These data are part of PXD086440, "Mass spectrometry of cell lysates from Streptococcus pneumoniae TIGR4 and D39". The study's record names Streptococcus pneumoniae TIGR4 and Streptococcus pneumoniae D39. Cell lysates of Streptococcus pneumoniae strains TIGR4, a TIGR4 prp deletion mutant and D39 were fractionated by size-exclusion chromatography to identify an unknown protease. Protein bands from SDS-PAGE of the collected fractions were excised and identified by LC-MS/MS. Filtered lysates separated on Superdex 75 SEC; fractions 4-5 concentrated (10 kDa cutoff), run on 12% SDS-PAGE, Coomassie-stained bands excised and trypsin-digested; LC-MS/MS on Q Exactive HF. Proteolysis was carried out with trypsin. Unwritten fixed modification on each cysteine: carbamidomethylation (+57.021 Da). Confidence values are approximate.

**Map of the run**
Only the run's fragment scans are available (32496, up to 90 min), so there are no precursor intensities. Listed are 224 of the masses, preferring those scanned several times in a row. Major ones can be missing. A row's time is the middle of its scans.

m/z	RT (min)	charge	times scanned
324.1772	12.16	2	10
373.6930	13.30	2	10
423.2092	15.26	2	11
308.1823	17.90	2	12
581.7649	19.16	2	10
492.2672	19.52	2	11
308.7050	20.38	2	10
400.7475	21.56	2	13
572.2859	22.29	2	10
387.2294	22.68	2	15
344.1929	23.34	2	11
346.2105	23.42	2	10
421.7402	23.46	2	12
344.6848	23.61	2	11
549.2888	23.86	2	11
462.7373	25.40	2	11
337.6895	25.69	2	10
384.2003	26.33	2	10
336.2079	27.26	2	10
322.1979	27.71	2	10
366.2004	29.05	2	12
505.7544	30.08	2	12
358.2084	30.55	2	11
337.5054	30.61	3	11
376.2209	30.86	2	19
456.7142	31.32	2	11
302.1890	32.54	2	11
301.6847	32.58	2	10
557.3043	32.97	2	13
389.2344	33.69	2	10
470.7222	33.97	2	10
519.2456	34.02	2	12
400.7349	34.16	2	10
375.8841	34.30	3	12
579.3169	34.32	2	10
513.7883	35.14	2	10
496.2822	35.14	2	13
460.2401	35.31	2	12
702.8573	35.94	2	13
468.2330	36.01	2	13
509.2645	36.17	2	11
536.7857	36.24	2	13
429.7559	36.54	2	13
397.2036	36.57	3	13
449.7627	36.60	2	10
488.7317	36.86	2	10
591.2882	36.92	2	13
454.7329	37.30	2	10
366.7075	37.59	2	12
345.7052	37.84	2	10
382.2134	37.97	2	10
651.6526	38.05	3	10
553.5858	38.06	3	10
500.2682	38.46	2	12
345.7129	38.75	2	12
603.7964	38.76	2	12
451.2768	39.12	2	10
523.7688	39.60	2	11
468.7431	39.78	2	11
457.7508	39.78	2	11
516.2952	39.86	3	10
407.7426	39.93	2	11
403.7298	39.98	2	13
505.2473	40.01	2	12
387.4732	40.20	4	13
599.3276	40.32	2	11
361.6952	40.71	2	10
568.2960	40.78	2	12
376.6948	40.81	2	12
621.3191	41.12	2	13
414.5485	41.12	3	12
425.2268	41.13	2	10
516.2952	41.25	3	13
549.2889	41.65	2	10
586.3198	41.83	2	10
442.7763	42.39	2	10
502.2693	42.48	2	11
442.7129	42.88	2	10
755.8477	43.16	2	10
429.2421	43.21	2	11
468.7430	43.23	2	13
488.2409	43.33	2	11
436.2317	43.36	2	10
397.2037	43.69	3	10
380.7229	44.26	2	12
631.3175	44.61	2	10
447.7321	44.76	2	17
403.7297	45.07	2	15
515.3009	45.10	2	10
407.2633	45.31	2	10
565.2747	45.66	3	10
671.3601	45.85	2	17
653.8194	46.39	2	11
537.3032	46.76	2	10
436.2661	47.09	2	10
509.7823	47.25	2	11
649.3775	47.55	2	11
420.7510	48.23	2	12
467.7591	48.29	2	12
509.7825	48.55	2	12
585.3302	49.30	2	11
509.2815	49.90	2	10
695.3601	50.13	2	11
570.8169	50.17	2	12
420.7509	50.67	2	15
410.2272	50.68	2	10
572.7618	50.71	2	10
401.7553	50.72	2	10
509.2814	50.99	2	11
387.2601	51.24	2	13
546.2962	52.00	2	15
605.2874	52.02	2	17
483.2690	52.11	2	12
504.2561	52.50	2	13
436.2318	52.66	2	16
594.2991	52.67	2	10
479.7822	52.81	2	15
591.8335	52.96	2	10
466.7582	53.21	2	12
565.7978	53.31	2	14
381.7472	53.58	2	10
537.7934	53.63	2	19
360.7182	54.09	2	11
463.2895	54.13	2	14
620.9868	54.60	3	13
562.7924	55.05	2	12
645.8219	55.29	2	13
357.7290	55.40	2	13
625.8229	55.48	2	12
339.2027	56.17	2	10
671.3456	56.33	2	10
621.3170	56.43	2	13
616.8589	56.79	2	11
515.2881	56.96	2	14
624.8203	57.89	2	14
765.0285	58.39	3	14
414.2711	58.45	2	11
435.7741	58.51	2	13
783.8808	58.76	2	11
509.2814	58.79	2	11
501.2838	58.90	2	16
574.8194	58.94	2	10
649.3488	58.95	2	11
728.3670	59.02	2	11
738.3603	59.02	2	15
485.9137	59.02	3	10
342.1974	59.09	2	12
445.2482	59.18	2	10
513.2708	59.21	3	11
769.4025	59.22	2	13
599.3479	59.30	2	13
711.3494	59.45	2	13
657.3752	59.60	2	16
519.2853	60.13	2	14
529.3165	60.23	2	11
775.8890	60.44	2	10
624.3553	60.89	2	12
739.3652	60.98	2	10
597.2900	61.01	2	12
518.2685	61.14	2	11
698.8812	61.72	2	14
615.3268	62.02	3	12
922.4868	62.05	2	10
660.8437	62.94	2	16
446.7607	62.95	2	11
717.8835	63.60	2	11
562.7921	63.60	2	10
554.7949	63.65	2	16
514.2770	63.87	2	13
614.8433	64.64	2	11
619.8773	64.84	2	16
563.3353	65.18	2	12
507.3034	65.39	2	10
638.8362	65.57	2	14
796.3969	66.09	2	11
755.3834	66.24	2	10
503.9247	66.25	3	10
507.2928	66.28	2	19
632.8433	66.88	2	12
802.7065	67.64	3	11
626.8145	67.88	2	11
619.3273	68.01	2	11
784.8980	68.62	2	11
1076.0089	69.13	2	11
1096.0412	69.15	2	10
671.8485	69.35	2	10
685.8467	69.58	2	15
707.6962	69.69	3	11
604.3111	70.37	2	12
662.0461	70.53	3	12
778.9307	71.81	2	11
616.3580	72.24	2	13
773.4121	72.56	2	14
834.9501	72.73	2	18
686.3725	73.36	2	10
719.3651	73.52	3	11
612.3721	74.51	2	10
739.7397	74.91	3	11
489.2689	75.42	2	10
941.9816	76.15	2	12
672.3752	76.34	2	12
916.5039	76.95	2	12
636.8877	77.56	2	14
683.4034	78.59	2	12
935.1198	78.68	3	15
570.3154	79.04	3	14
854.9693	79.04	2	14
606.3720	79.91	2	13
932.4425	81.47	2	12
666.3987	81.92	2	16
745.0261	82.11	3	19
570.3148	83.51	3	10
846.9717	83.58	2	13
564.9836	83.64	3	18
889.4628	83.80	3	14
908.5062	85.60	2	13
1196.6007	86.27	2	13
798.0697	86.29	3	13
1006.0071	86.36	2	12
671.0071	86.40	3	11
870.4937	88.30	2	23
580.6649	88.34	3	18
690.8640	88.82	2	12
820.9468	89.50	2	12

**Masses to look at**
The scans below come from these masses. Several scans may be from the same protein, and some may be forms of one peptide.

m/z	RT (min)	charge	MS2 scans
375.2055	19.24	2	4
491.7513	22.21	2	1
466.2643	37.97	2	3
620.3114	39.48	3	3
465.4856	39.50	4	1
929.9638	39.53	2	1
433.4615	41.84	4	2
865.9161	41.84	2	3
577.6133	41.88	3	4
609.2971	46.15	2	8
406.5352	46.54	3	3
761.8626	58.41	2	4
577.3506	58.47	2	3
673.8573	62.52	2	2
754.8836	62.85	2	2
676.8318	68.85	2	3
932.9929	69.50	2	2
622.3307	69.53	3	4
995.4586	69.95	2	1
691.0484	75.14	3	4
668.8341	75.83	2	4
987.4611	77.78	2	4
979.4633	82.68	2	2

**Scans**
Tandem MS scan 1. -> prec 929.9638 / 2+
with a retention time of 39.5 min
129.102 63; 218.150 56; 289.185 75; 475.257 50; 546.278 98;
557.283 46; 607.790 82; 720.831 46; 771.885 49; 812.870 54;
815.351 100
Ranking:
1. KYGAHGTSHQFVAGEAAK [90%]
Fragment ions: 218.150 = y2 | 289.185 = y3 | 475.257 = y5 | 546.278 = y6 | 557.283 = b5 | 607.790 = b11²⁺ | 129.102 = y1-H2O | 812.870 = b16-NH3²⁺

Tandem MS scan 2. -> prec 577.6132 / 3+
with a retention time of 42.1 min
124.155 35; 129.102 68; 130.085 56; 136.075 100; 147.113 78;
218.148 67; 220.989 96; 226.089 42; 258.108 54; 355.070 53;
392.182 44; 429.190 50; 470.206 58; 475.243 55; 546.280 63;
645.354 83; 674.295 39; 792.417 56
Compared with scan 1, this peptide measures about 128.10 Da lighter. Shared peaks include that scan's y2 and y6. Moved by the same mass: scan 1's b5 to 429.190 (b4 here).
Ranking:
1. YGAHGTSHQFVAGEAAK [99%]
Fragment ions: 147.113 = y1 | 218.148 = y2 | 475.243 = y5 | 546.280 = y6 | 645.354 = y7 | 792.417 = y8 | 429.190 = b4 | 674.295 = b7 | 470.206 = b9²⁺ | 129.102 = y1-H2O | 130.085 = y1-NH3 | 258.108 = AGE internal | 136.075 = imm(Y)

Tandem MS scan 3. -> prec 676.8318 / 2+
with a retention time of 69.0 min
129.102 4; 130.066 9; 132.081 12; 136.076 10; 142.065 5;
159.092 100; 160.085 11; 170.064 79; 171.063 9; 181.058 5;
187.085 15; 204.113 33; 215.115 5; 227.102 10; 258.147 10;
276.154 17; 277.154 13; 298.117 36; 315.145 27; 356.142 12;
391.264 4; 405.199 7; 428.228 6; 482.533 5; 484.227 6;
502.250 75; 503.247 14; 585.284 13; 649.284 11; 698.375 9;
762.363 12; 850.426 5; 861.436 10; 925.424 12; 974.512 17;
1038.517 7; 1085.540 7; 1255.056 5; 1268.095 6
Ranking:
1. WQLYLM[Oxidation]PEEK [99%]
Fragment ions: 276.154 = y2 | 405.199 = y3 | 502.250 = y4 | 649.284 = y5 | 762.363 = y6 | 925.424 = y7 | 1038.517 = y8 | 315.145 = b2 | 428.228 = b3 | 129.102 = y1-H2O | 258.147 = y2-H2O | 585.284 = y5-CH4SO | 861.436 = y7-CH4SO | 974.512 = y8-CH4SO | 298.117 = b2-NH3 | 227.102 = PE internal | 277.154 = LY internal | 356.142 = PEE internal | 136.076 = imm(Y) | 159.092 = imm(W)

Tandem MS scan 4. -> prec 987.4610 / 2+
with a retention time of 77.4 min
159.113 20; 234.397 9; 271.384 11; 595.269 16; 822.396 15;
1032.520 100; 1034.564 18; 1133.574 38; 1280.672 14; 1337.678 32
Ranking:
1. SVDTSM[Oxidation]GFTPLGGIMMGTR [90%]
Fragment ions: 595.269 = y5 | 822.396 = y8 | 1032.520 = y10 | 1133.574 = y11 | 1280.672 = y12 | 1337.678 = y13 | 159.113 = a2

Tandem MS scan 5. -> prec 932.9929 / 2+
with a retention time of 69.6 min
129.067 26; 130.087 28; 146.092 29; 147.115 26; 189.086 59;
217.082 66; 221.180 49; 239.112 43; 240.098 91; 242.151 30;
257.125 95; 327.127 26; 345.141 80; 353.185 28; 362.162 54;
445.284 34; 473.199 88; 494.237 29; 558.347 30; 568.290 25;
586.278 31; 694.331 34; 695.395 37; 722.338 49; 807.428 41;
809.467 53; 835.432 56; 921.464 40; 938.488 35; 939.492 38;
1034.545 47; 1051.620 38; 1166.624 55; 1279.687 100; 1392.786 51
Ranking:
1. SEQQILDIENHIQAVK [99%]
Fragment ions: 147.115 = y1 | 445.284 = y4 | 809.467 = y7 | 938.488 = y8 | 1166.624 = y10 | 1279.687 = y11 | 1392.786 = y12 | 217.082 = b2 | 345.141 = b3 | 473.199 = b4 | 586.278 = b5 | 130.087 = y1-NH3 | 921.464 = y8-NH3 | 1034.545 = y9-NH3 | 327.127 = b3-H2O | 189.086 = a2 | 242.151 = QI internal | 257.125 = QQ internal | 494.237 = IENH internal | 939.492 = y8 isotope

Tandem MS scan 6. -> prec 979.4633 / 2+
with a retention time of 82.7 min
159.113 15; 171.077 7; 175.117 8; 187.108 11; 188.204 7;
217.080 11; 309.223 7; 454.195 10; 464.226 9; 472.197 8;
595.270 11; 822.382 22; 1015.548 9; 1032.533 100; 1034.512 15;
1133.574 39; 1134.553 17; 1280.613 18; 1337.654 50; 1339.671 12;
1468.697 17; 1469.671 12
Relative to scan 4, the neutral mass is about 16.00 Da lighter. The peaks in common include scan 4's y5, y8, y10, y11 and y13.
Ranking:
1. SVDTSMGFTPLGGIMMGTR [99%]
Fragment ions: 175.117 = y1 | 464.226 = y4 | 595.270 = y5 | 822.382 = y8 | 1032.533 = y10 | 1133.574 = y11 | 1337.654 = y13 | 1468.697 = y14 | 187.108 = b2 | 472.197 = b5-H2O | 159.113 = a2 | 217.080 = DT internal

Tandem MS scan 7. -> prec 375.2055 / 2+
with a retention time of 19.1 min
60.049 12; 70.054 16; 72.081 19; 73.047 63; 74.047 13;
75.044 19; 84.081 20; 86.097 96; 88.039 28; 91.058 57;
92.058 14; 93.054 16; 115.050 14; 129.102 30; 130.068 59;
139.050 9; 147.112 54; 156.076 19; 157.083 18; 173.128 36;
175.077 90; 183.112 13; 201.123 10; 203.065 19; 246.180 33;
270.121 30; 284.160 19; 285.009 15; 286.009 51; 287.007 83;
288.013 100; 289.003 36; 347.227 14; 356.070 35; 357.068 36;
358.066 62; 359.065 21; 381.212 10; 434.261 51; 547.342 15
Ranking:
1. DSISTVK [85%]
Fragment ions: 147.112 = y1 | 246.180 = y2 | 347.227 = y3 | 434.261 = y4 | 547.342 = y5 | 203.065 = b2 | 129.102 = y1-H2O | 88.039 = a1 | 72.081 = imm(V) | 84.081 = imm(K-NH3) | 86.097 = imm(L/I)

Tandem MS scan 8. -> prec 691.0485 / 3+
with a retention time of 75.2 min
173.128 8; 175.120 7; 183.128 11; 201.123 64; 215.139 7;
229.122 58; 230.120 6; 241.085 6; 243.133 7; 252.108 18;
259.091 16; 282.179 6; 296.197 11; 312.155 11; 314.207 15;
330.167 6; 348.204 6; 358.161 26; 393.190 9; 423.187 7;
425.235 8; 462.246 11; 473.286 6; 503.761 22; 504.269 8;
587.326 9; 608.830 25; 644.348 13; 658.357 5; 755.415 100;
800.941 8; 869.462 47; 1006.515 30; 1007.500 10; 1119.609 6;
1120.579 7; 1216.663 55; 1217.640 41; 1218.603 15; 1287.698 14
Ranking:
1. VEELSLLAPLHNPANAAGVR [99%]
Fragment ions: 175.120 = y1 | 473.286 = y5 | 587.326 = y6 | 658.357 = y7 | 755.415 = y8 | 869.462 = y9 | 1006.515 = y10 | 503.761 = y10²⁺ | 1119.609 = y11 | 1216.663 = y12 | 608.830 = y12²⁺ | 1287.698 = y13 | 644.348 = y13²⁺ | 800.941 = y16²⁺ | 229.122 = b2 | 358.161 = b3 | 201.123 = a2 | 330.167 = a3 | 215.139 = EL-CO internal | 243.133 = EL internal | 252.108 = HN internal | 259.091 = EE internal | 282.179 = LAP internal | 296.197 = LSL-H2O internal | 314.207 = LSL internal | 348.204 = PLH internal | 462.246 = PLHN internal

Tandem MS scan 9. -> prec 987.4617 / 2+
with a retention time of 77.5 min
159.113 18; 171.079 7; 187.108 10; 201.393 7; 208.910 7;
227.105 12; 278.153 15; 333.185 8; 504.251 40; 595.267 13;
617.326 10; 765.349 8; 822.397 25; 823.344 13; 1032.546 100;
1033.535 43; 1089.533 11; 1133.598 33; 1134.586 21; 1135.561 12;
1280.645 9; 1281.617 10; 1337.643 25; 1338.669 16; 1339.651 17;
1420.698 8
The same precursor as scan 4 and at about the same time. The peaks in common include scan 4's y5, y8, y11 and y12.
Ranking:
1. SVDTSM[Oxidation]GFTPLGGIMMGTR [90%]
Fragment ions: 333.185 = y3 | 595.267 = y5 | 822.397 = y8 | 1032.546 = y10 | 1133.598 = y11 | 1280.645 = y12 | 187.108 = b2 | 823.344 = b8-H2O | 159.113 = a2

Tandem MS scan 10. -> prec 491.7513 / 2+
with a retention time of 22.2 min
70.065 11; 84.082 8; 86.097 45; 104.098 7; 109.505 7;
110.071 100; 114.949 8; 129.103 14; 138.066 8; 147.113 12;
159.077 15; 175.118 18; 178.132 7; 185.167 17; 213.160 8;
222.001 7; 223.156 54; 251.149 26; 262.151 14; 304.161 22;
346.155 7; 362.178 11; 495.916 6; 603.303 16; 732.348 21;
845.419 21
Ranking:
1. HLEGLEER [99%]
Fragment ions: 175.118 = y1 | 304.161 = y2 | 603.303 = y5 | 732.348 = y6 | 251.149 = b2 | 362.178 = b3-H2O | 223.156 = a2 | 86.097 = imm(L/I) | 110.071 = imm(H)

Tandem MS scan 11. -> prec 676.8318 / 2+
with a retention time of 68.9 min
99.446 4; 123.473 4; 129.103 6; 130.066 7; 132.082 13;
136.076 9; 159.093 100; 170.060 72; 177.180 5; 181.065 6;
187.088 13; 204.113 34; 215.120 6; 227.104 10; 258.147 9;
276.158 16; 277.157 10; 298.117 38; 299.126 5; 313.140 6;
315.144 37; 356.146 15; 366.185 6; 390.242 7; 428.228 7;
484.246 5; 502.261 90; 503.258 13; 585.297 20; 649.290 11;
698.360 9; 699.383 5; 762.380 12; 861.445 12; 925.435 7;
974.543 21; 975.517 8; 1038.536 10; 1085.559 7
The same precursor as scan 3 and at about the same time. Recurring here: that scan's b2, b3, y2, y4, y5, y6, y7 and y8.
Ranking:
1. WQLYLM[Oxidation]PEEK [99%]
Fragment ions: 276.158 = y2 | 502.261 = y4 | 649.290 = y5 | 762.380 = y6 | 925.435 = y7 | 1038.536 = y8 | 315.144 = b2 | 428.228 = b3 | 129.103 = y1-H2O | 258.147 = y2-H2O | 484.246 = y4-H2O | 861.445 = y7-CH4SO | 298.117 = b2-NH3 | 356.146 = PEE internal | 390.242 = LYL internal | 136.076 = imm(Y) | 159.093 = imm(W)

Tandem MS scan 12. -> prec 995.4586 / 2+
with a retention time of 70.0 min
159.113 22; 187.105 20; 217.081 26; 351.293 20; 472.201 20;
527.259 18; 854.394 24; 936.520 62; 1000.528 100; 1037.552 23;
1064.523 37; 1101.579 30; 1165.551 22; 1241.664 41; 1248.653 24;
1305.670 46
Relative to scan 6, the neutral mass is about 31.99 Da heavier. Recurring here: that scan's b2. Moved by the same mass: that scan's y10 to 1064.523, y11 to 1165.551.
Ranking:
1. SVDTSMGFTPLGGIM[Oxidation]M[Oxidation]GTR [60%]
Fragment ions: 854.394 = y8 | 1064.523 = y10 | 1165.551 = y11 | 187.105 = b2 | 1000.528 = y10-CH4SO | 1101.579 = y11-CH4SO | 1305.670 = y13-CH4SO | 472.201 = b5-H2O | 159.113 = a2

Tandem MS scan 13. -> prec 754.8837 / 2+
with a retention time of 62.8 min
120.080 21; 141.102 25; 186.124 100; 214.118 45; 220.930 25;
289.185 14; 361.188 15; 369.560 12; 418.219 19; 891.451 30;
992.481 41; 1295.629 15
Ranking:
1. NVFGVTGDISTEAAK [90%]
Fragment ions: 289.185 = y3 | 891.451 = y9 | 992.481 = y10 | 1295.629 = y13 | 214.118 = b2 | 361.188 = b3 | 186.124 = a2 | 120.080 = imm(F)

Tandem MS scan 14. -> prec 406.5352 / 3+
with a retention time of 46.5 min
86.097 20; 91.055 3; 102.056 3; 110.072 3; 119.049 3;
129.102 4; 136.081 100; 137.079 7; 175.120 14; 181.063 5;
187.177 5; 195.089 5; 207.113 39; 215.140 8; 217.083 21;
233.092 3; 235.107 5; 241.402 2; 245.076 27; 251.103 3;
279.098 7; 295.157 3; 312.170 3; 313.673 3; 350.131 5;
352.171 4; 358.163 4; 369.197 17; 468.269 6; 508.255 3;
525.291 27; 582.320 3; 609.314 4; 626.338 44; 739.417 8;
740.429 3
Ranking:
1. AYDEITGVGHR [99%]
Fragment ions: 175.120 = y1 | 369.197 = y3 | 468.269 = y4 | 525.291 = y5 | 626.338 = y6 | 313.673 = y6²⁺ | 739.417 = y7 | 235.107 = b2 | 350.131 = b3 | 295.157 = y2-NH3 | 352.171 = y3-NH3 | 508.255 = y5-NH3 | 609.314 = y6-NH3 | 207.113 = a2 | 195.089 = GH internal | 215.140 = IT internal | 217.083 = DE-CO internal | 245.076 = DE internal | 251.103 = YD-CO internal | 279.098 = YD internal | 358.163 = DEI internal | 86.097 = imm(L/I) | 102.056 = imm(E) | 110.072 = imm(H)

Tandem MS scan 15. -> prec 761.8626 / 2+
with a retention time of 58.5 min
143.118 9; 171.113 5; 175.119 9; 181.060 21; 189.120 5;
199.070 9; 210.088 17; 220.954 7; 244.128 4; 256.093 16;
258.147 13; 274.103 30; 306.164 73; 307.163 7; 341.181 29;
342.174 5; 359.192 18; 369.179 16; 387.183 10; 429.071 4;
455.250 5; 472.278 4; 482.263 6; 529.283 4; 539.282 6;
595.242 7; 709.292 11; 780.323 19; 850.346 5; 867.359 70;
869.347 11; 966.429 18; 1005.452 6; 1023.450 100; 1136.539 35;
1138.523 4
Ranking:
1. ESGLLGVSANSSDMR [99%]
Fragment ions: 175.119 = y1 | 595.242 = y5 | 709.292 = y6 | 780.323 = y7 | 867.359 = y8 | 966.429 = y9 | 1023.450 = y10 | 1136.539 = y11 | 274.103 = b3 | 387.183 = b4 | 1005.452 = y10-H2O | 199.070 = b2-H2O | 256.093 = b3-H2O | 369.179 = b4-H2O | 482.263 = b5-H2O | 539.282 = b6-H2O | 359.192 = a4 | 143.118 = GL-CO internal | 171.113 = GL internal | 244.128 = GVS internal | 258.147 = SGL internal

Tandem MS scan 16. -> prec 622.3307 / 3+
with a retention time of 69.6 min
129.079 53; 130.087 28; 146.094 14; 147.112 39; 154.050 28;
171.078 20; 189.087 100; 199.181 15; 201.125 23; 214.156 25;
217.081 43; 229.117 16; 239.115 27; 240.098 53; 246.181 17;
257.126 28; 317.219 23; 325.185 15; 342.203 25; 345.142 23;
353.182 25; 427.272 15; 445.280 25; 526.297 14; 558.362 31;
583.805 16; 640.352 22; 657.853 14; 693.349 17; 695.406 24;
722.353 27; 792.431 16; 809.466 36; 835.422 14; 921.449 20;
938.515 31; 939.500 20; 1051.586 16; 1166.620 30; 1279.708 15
Same neutral mass as scan 5, in a different charge state and at about the same time. The peaks in common include scan 5's b2, b3, y1, y4, y7, y10 and y11.
Ranking:
1. SEQQILDIENHIQAVK [99%]
Fragment ions: 147.112 = y1 | 246.181 = y2 | 317.219 = y3 | 445.280 = y4 | 558.362 = y5 | 695.406 = y6 | 809.466 = y7 | 938.515 = y8 | 1051.586 = y9 | 526.297 = y9²⁺ | 1166.620 = y10 | 583.805 = y10²⁺ | 1279.708 = y11 | 640.352 = y11²⁺ | 217.081 = b2 | 345.142 = b3 | 130.087 = y1-NH3 | 792.431 = y7-NH3 | 189.087 = a2 | 201.125 = LD-CO internal | 229.117 = LD internal | 257.126 = QQ internal | 342.203 = ILD internal

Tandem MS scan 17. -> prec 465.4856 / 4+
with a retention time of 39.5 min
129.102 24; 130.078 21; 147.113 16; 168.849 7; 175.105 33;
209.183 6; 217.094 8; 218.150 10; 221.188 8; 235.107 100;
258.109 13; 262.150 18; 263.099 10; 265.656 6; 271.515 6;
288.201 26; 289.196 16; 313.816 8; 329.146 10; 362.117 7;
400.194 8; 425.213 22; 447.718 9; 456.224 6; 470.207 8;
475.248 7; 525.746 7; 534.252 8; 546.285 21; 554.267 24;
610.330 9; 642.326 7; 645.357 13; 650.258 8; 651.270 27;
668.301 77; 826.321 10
Same neutral mass as scan 1, at another charge and at about the same time. The peaks in common include scan 1's y2, y5 and y6.
Ranking:
1. KYGAHGTSHQFVAGEAAK [90%]
Fragment ions: 147.113 = y1 | 218.150 = y2 | 475.248 = y5 | 546.285 = y6 | 645.357 = y7 | 313.816 = b9³⁺ | 534.252 = b10²⁺ | 129.102 = y1-H2O | 525.746 = b10-NH3²⁺

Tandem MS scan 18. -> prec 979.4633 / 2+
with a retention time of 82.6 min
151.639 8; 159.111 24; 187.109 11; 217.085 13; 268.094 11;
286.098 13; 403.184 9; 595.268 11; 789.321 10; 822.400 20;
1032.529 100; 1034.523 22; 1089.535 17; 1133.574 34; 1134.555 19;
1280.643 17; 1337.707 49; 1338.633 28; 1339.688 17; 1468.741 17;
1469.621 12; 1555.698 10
Same precursor as scan 6 and at about the same time. Recurring here: scan 6's b2, y5, y8, y10 and y11.
Ranking:
1. SVDTSMGFTPLGGIMMGTR [90%]
Fragment ions: 595.268 = y5 | 822.400 = y8 | 1032.529 = y10 | 1133.574 = y11 | 1280.643 = y12 | 187.109 = b2 | 403.184 = b4 | 159.111 = a2

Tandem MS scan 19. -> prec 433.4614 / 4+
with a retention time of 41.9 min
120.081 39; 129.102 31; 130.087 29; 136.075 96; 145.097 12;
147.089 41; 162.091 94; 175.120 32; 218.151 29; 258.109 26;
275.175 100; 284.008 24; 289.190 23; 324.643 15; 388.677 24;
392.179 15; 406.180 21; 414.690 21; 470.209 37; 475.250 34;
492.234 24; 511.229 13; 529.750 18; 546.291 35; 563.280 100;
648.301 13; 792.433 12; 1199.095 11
The same neutral mass as scan 2, in a different charge state and at about the same time. Recurring here: scan 2's b9²⁺, y2, y5, y6 and y8.
Ranking:
1. YGAHGTSHQFVAGEAAK [90%]
Fragment ions: 218.151 = y2 | 289.190 = y3 | 145.097 = y3²⁺ | 475.250 = y5 | 546.291 = y6 | 792.433 = y8 | 406.180 = b8²⁺ | 470.209 = b9²⁺ | 129.102 = y1-H2O | 130.087 = y1-NH3 | 648.301 = b13-H2O²⁺ | 258.109 = AGE internal | 120.081 = imm(F) | 136.075 = imm(Y)

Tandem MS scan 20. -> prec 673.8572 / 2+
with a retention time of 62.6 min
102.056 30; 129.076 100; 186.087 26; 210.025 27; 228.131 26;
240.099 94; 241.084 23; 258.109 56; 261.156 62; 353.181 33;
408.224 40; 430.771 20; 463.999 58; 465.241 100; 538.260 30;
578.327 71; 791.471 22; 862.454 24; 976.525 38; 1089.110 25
Ranking:
1. EQLNANVIGFGGK [99%]
Fragment ions: 261.156 = y3 | 408.224 = y4 | 465.241 = y5 | 578.327 = y6 | 976.525 = y10 | 258.109 = b2 | 240.099 = b2-H2O | 241.084 = b2-NH3 | 353.181 = b3-H2O | 538.260 = b5-H2O | 102.056 = a1 | 186.087 = NA internal

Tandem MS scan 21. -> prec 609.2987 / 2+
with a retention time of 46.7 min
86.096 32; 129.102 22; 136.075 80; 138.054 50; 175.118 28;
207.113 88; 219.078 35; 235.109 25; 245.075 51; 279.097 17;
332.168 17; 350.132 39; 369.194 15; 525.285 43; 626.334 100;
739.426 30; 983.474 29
Same neutral mass as scan 14, at another charge and at about the same time. Shared peaks include that scan's b2, b3, y1, y3, y5, y6 and y7.
Ranking:
1. AYDEITGVGHR [99%]
Fragment ions: 175.118 = y1 | 369.194 = y3 | 525.285 = y5 | 626.334 = y6 | 739.426 = y7 | 983.474 = y9 | 235.109 = b2 | 350.132 = b3 | 207.113 = a2 | 245.075 = DE internal | 279.097 = YD internal | 86.096 = imm(L/I) | 136.075 = imm(Y)

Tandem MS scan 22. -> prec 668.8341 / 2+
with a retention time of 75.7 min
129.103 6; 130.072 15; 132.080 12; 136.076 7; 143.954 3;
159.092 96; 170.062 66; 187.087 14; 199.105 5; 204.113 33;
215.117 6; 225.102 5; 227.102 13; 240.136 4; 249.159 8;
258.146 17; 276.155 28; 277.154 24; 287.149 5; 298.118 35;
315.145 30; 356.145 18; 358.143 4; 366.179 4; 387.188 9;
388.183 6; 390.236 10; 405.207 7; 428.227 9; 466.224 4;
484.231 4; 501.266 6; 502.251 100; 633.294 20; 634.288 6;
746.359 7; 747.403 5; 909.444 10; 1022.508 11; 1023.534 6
Relative to scan 3, this peptide measures about 16.00 Da lighter. Recurring here: that scan's b2, b3, y2 and y4. Moved by the same mass: scan 3's y5 to 633.294, y7 to 909.444, y8 to 1022.508.
Ranking:
1. WQLYLMPEEK [99%]
Fragment ions: 276.155 = y2 | 502.251 = y4 | 633.294 = y5 | 909.444 = y7 | 1022.508 = y8 | 315.145 = b2 | 428.227 = b3 | 129.103 = y1-H2O | 258.146 = y2-H2O | 387.188 = y3-H2O | 484.231 = y4-H2O | 298.118 = b2-NH3 | 287.149 = a2 | 199.105 = PE-CO internal | 227.102 = PE internal | 249.159 = LY-CO internal | 277.154 = LY internal | 356.145 = PEE internal | 358.143 = MPE internal | 390.236 = LYL internal | 136.076 = imm(Y) | 159.092 = imm(W)

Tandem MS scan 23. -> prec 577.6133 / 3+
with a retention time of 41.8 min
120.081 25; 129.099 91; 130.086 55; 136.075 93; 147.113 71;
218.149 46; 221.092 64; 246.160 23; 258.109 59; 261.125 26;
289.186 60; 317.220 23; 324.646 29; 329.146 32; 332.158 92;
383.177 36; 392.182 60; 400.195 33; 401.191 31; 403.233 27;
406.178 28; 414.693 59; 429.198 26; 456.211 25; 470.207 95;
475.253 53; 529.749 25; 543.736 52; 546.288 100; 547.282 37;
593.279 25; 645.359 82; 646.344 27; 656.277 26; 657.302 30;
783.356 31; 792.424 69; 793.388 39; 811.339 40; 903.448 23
Same precursor as scan 2 and at about the same time. Recurring here: that scan's b9²⁺, y1, y2, y5, y6, y7 and y8.
Ranking:
1. YGAHGTSHQFVAGEAAK [99%]
Fragment ions: 147.113 = y1 | 218.149 = y2 | 289.186 = y3 | 475.253 = y5 | 546.288 = y6 | 645.359 = y7 | 792.424 = y8 | 221.092 = b2 | 811.339 = b8 | 406.178 = b8²⁺ | 470.207 = b9²⁺ | 543.736 = b10²⁺ | 593.279 = b11²⁺ | 657.302 = b13²⁺ | 130.086 = y1-NH3 | 903.448 = y9-NH3 | 656.277 = b7-H2O | 783.356 = a8 | 258.109 = AGE internal | 329.146 = AGEA internal | 120.081 = imm(F) | 136.075 = imm(Y)

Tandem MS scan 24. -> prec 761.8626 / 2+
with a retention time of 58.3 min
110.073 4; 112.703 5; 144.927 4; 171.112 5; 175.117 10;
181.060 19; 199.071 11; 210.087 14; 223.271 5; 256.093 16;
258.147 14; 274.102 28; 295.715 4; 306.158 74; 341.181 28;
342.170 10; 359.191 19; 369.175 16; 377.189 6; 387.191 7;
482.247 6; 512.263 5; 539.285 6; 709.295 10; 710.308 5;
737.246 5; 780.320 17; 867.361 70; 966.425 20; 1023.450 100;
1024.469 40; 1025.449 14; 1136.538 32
The same precursor as scan 15 and at about the same time. Shared peaks include scan 15's b4, y1, y6, y7, y8, y9, y10 and y11.
Ranking:
1. ESGLLGVSANSSDMR [99%]
Fragment ions: 175.117 = y1 | 306.158 = y2 | 709.295 = y6 | 780.320 = y7 | 867.361 = y8 | 966.425 = y9 | 1023.450 = y10 | 1136.538 = y11 | 274.102 = b3 | 387.191 = b4 | 199.071 = b2-H2O | 256.093 = b3-H2O | 369.175 = b4-H2O | 539.285 = b6-H2O | 359.191 = a4 | 171.112 = GL internal | 258.147 = SGL internal

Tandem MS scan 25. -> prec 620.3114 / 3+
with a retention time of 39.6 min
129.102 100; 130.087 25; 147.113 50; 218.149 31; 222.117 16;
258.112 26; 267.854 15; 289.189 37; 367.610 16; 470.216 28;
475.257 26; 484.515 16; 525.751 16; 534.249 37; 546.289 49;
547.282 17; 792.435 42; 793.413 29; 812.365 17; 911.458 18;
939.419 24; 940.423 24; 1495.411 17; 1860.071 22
Same neutral mass as scan 1, at another charge and at about the same time. Recurring here: scan 1's y2, y3, y5 and y6.
Ranking:
1. KYGAHGTSHQFVAGEAAK [90%]
Fragment ions: 147.113 = y1 | 218.149 = y2 | 289.189 = y3 | 475.257 = y5 | 546.289 = y6 | 792.435 = y8 | 470.216 = b9²⁺ | 534.249 = b10²⁺ | 129.102 = y1-H2O | 130.087 = y1-NH3 | 525.751 = b10-NH3²⁺

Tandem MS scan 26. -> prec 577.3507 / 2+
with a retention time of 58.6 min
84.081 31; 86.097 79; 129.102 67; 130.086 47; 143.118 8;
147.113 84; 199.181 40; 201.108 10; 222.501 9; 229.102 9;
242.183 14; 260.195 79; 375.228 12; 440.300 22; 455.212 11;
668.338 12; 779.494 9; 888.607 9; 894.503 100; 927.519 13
Ranking:
1. LLGRPLEDLK [99%]
Fragment ions: 147.113 = y1 | 260.195 = y2 | 375.228 = y3 | 927.519 = y8 | 440.300 = b4 | 894.503 = b8 | 129.102 = y1-H2O | 130.086 = y1-NH3 | 199.181 = a2 | 455.212 = PLED internal | 84.081 = imm(K-NH3) | 86.097 = imm(L/I)

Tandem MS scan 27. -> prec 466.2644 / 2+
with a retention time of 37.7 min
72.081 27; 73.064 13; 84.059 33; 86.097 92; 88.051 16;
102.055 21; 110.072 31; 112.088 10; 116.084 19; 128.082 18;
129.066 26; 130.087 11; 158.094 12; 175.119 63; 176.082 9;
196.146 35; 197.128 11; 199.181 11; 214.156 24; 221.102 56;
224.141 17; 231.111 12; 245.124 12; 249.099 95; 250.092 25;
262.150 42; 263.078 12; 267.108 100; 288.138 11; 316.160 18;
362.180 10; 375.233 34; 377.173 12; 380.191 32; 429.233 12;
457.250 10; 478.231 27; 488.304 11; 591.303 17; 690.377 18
Ranking:
1. QIVLTSDR [98%]
Fragment ions: 175.119 = y1 | 377.173 = y3 | 478.231 = y4 | 591.303 = y5 | 690.377 = y6 | 158.094 = y1-NH3 | 224.141 = b2-H2O | 214.156 = a2 | 457.250 = precursor-H2O²⁺ | 72.081 = imm(V) | 86.097 = imm(L/I) | 112.088 = imm(R-NH3)

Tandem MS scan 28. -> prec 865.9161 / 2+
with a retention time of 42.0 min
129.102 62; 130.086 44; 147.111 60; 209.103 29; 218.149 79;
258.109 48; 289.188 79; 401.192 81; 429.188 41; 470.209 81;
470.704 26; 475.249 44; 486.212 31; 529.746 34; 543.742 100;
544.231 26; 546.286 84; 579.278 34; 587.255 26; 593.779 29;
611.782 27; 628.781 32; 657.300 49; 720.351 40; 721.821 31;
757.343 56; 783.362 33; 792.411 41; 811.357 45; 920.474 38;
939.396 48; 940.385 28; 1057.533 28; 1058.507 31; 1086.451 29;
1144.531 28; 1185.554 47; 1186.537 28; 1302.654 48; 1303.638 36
The same neutral mass as scan 2, in a different charge state and at about the same time. Shared peaks include that scan's b4, b9²⁺, y1, y2, y5, y6 and y8.
Ranking:
1. YGAHGTSHQFVAGEAAK [99%]
Fragment ions: 147.111 = y1 | 218.149 = y2 | 289.188 = y3 | 475.249 = y5 | 546.286 = y6 | 792.411 = y8 | 920.474 = y9 | 1057.533 = y10 | 1302.654 = y13 | 720.351 = y14²⁺ | 429.188 = b4 | 486.212 = b5 | 587.255 = b6 | 811.357 = b8 | 939.396 = b9 | 470.209 = b9²⁺ | 543.742 = b10²⁺ | 1185.554 = b11 | 657.300 = b13²⁺ | 721.821 = b14²⁺ | 757.343 = b15²⁺ | 129.102 = y1-H2O | 130.086 = y1-NH3 | 401.192 = a4 | 209.103 = AH internal | 258.109 = AGE internal

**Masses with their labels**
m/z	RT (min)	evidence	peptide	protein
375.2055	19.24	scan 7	DSISTVK	ackA
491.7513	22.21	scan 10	HLEGLEER	dnaA
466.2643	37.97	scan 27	QIVLTSDR	dnaA
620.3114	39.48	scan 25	KYGAHGTSHQFVAGEAAK	ackA
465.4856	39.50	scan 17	KYGAHGTSHQFVAGEAAK	ackA
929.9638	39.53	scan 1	KYGAHGTSHQFVAGEAAK	ackA
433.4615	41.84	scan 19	YGAHGTSHQFVAGEAAK	ackA
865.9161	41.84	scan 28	YGAHGTSHQFVAGEAAK	ackA
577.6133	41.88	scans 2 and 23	YGAHGTSHQFVAGEAAK	ackA
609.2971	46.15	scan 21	AYDEITGVGHR	ackA
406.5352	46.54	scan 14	AYDEITGVGHR	ackA
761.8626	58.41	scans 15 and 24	ESGLLGVSANSSDMR	ackA
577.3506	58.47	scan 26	LLGRPLEDLK	ackA
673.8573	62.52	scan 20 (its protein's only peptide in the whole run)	EQLNANVIGFGGK	lacB (rests on one peptide)
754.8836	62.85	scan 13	NVFGVTGDISTEAAK	ackA
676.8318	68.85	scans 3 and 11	WQLYLM[Oxidation]PEEK	ackA
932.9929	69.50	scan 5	SEQQILDIENHIQAVK	ackA
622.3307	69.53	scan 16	SEQQILDIENHIQAVK	ackA
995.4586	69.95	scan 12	SVDTSMGFTPLGGIM[Oxidation]M[Oxidation]GTR (uncertain)	ackA, if the peptide is right
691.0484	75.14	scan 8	VEELSLLAPLHNPANAAGVR	ackA
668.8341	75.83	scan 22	WQLYLMPEEK	ackA
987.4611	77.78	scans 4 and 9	SVDTSM[Oxidation]GFTPLGGIMMGTR	ackA
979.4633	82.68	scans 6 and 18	SVDTSMGFTPLGGIMMGTR	ackA

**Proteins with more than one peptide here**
- Scans 1, 2, 3, 4, 5, 6, 7, 8, 9, 11, 13, 14, 15, 16, 17, 18, 19, 21, 22, 23, 24, 25, 26 and 28: 11 peptides of Acetate kinase (ackA, Q04IC8). These scans cover residues 16-25, 39-45, 50-65, 79-89, 111-130, 174-201, 221-239, 271-285 and 359-373 of its 396 residues. Scan 12 may belong here too.
- Scans 10 and 27: 2 peptides of Chromosomal replication initiator protein DnaA (dnaA, A0AA44MUH0). These scans cover residues 226-233 and 237-244 of its 530 residues.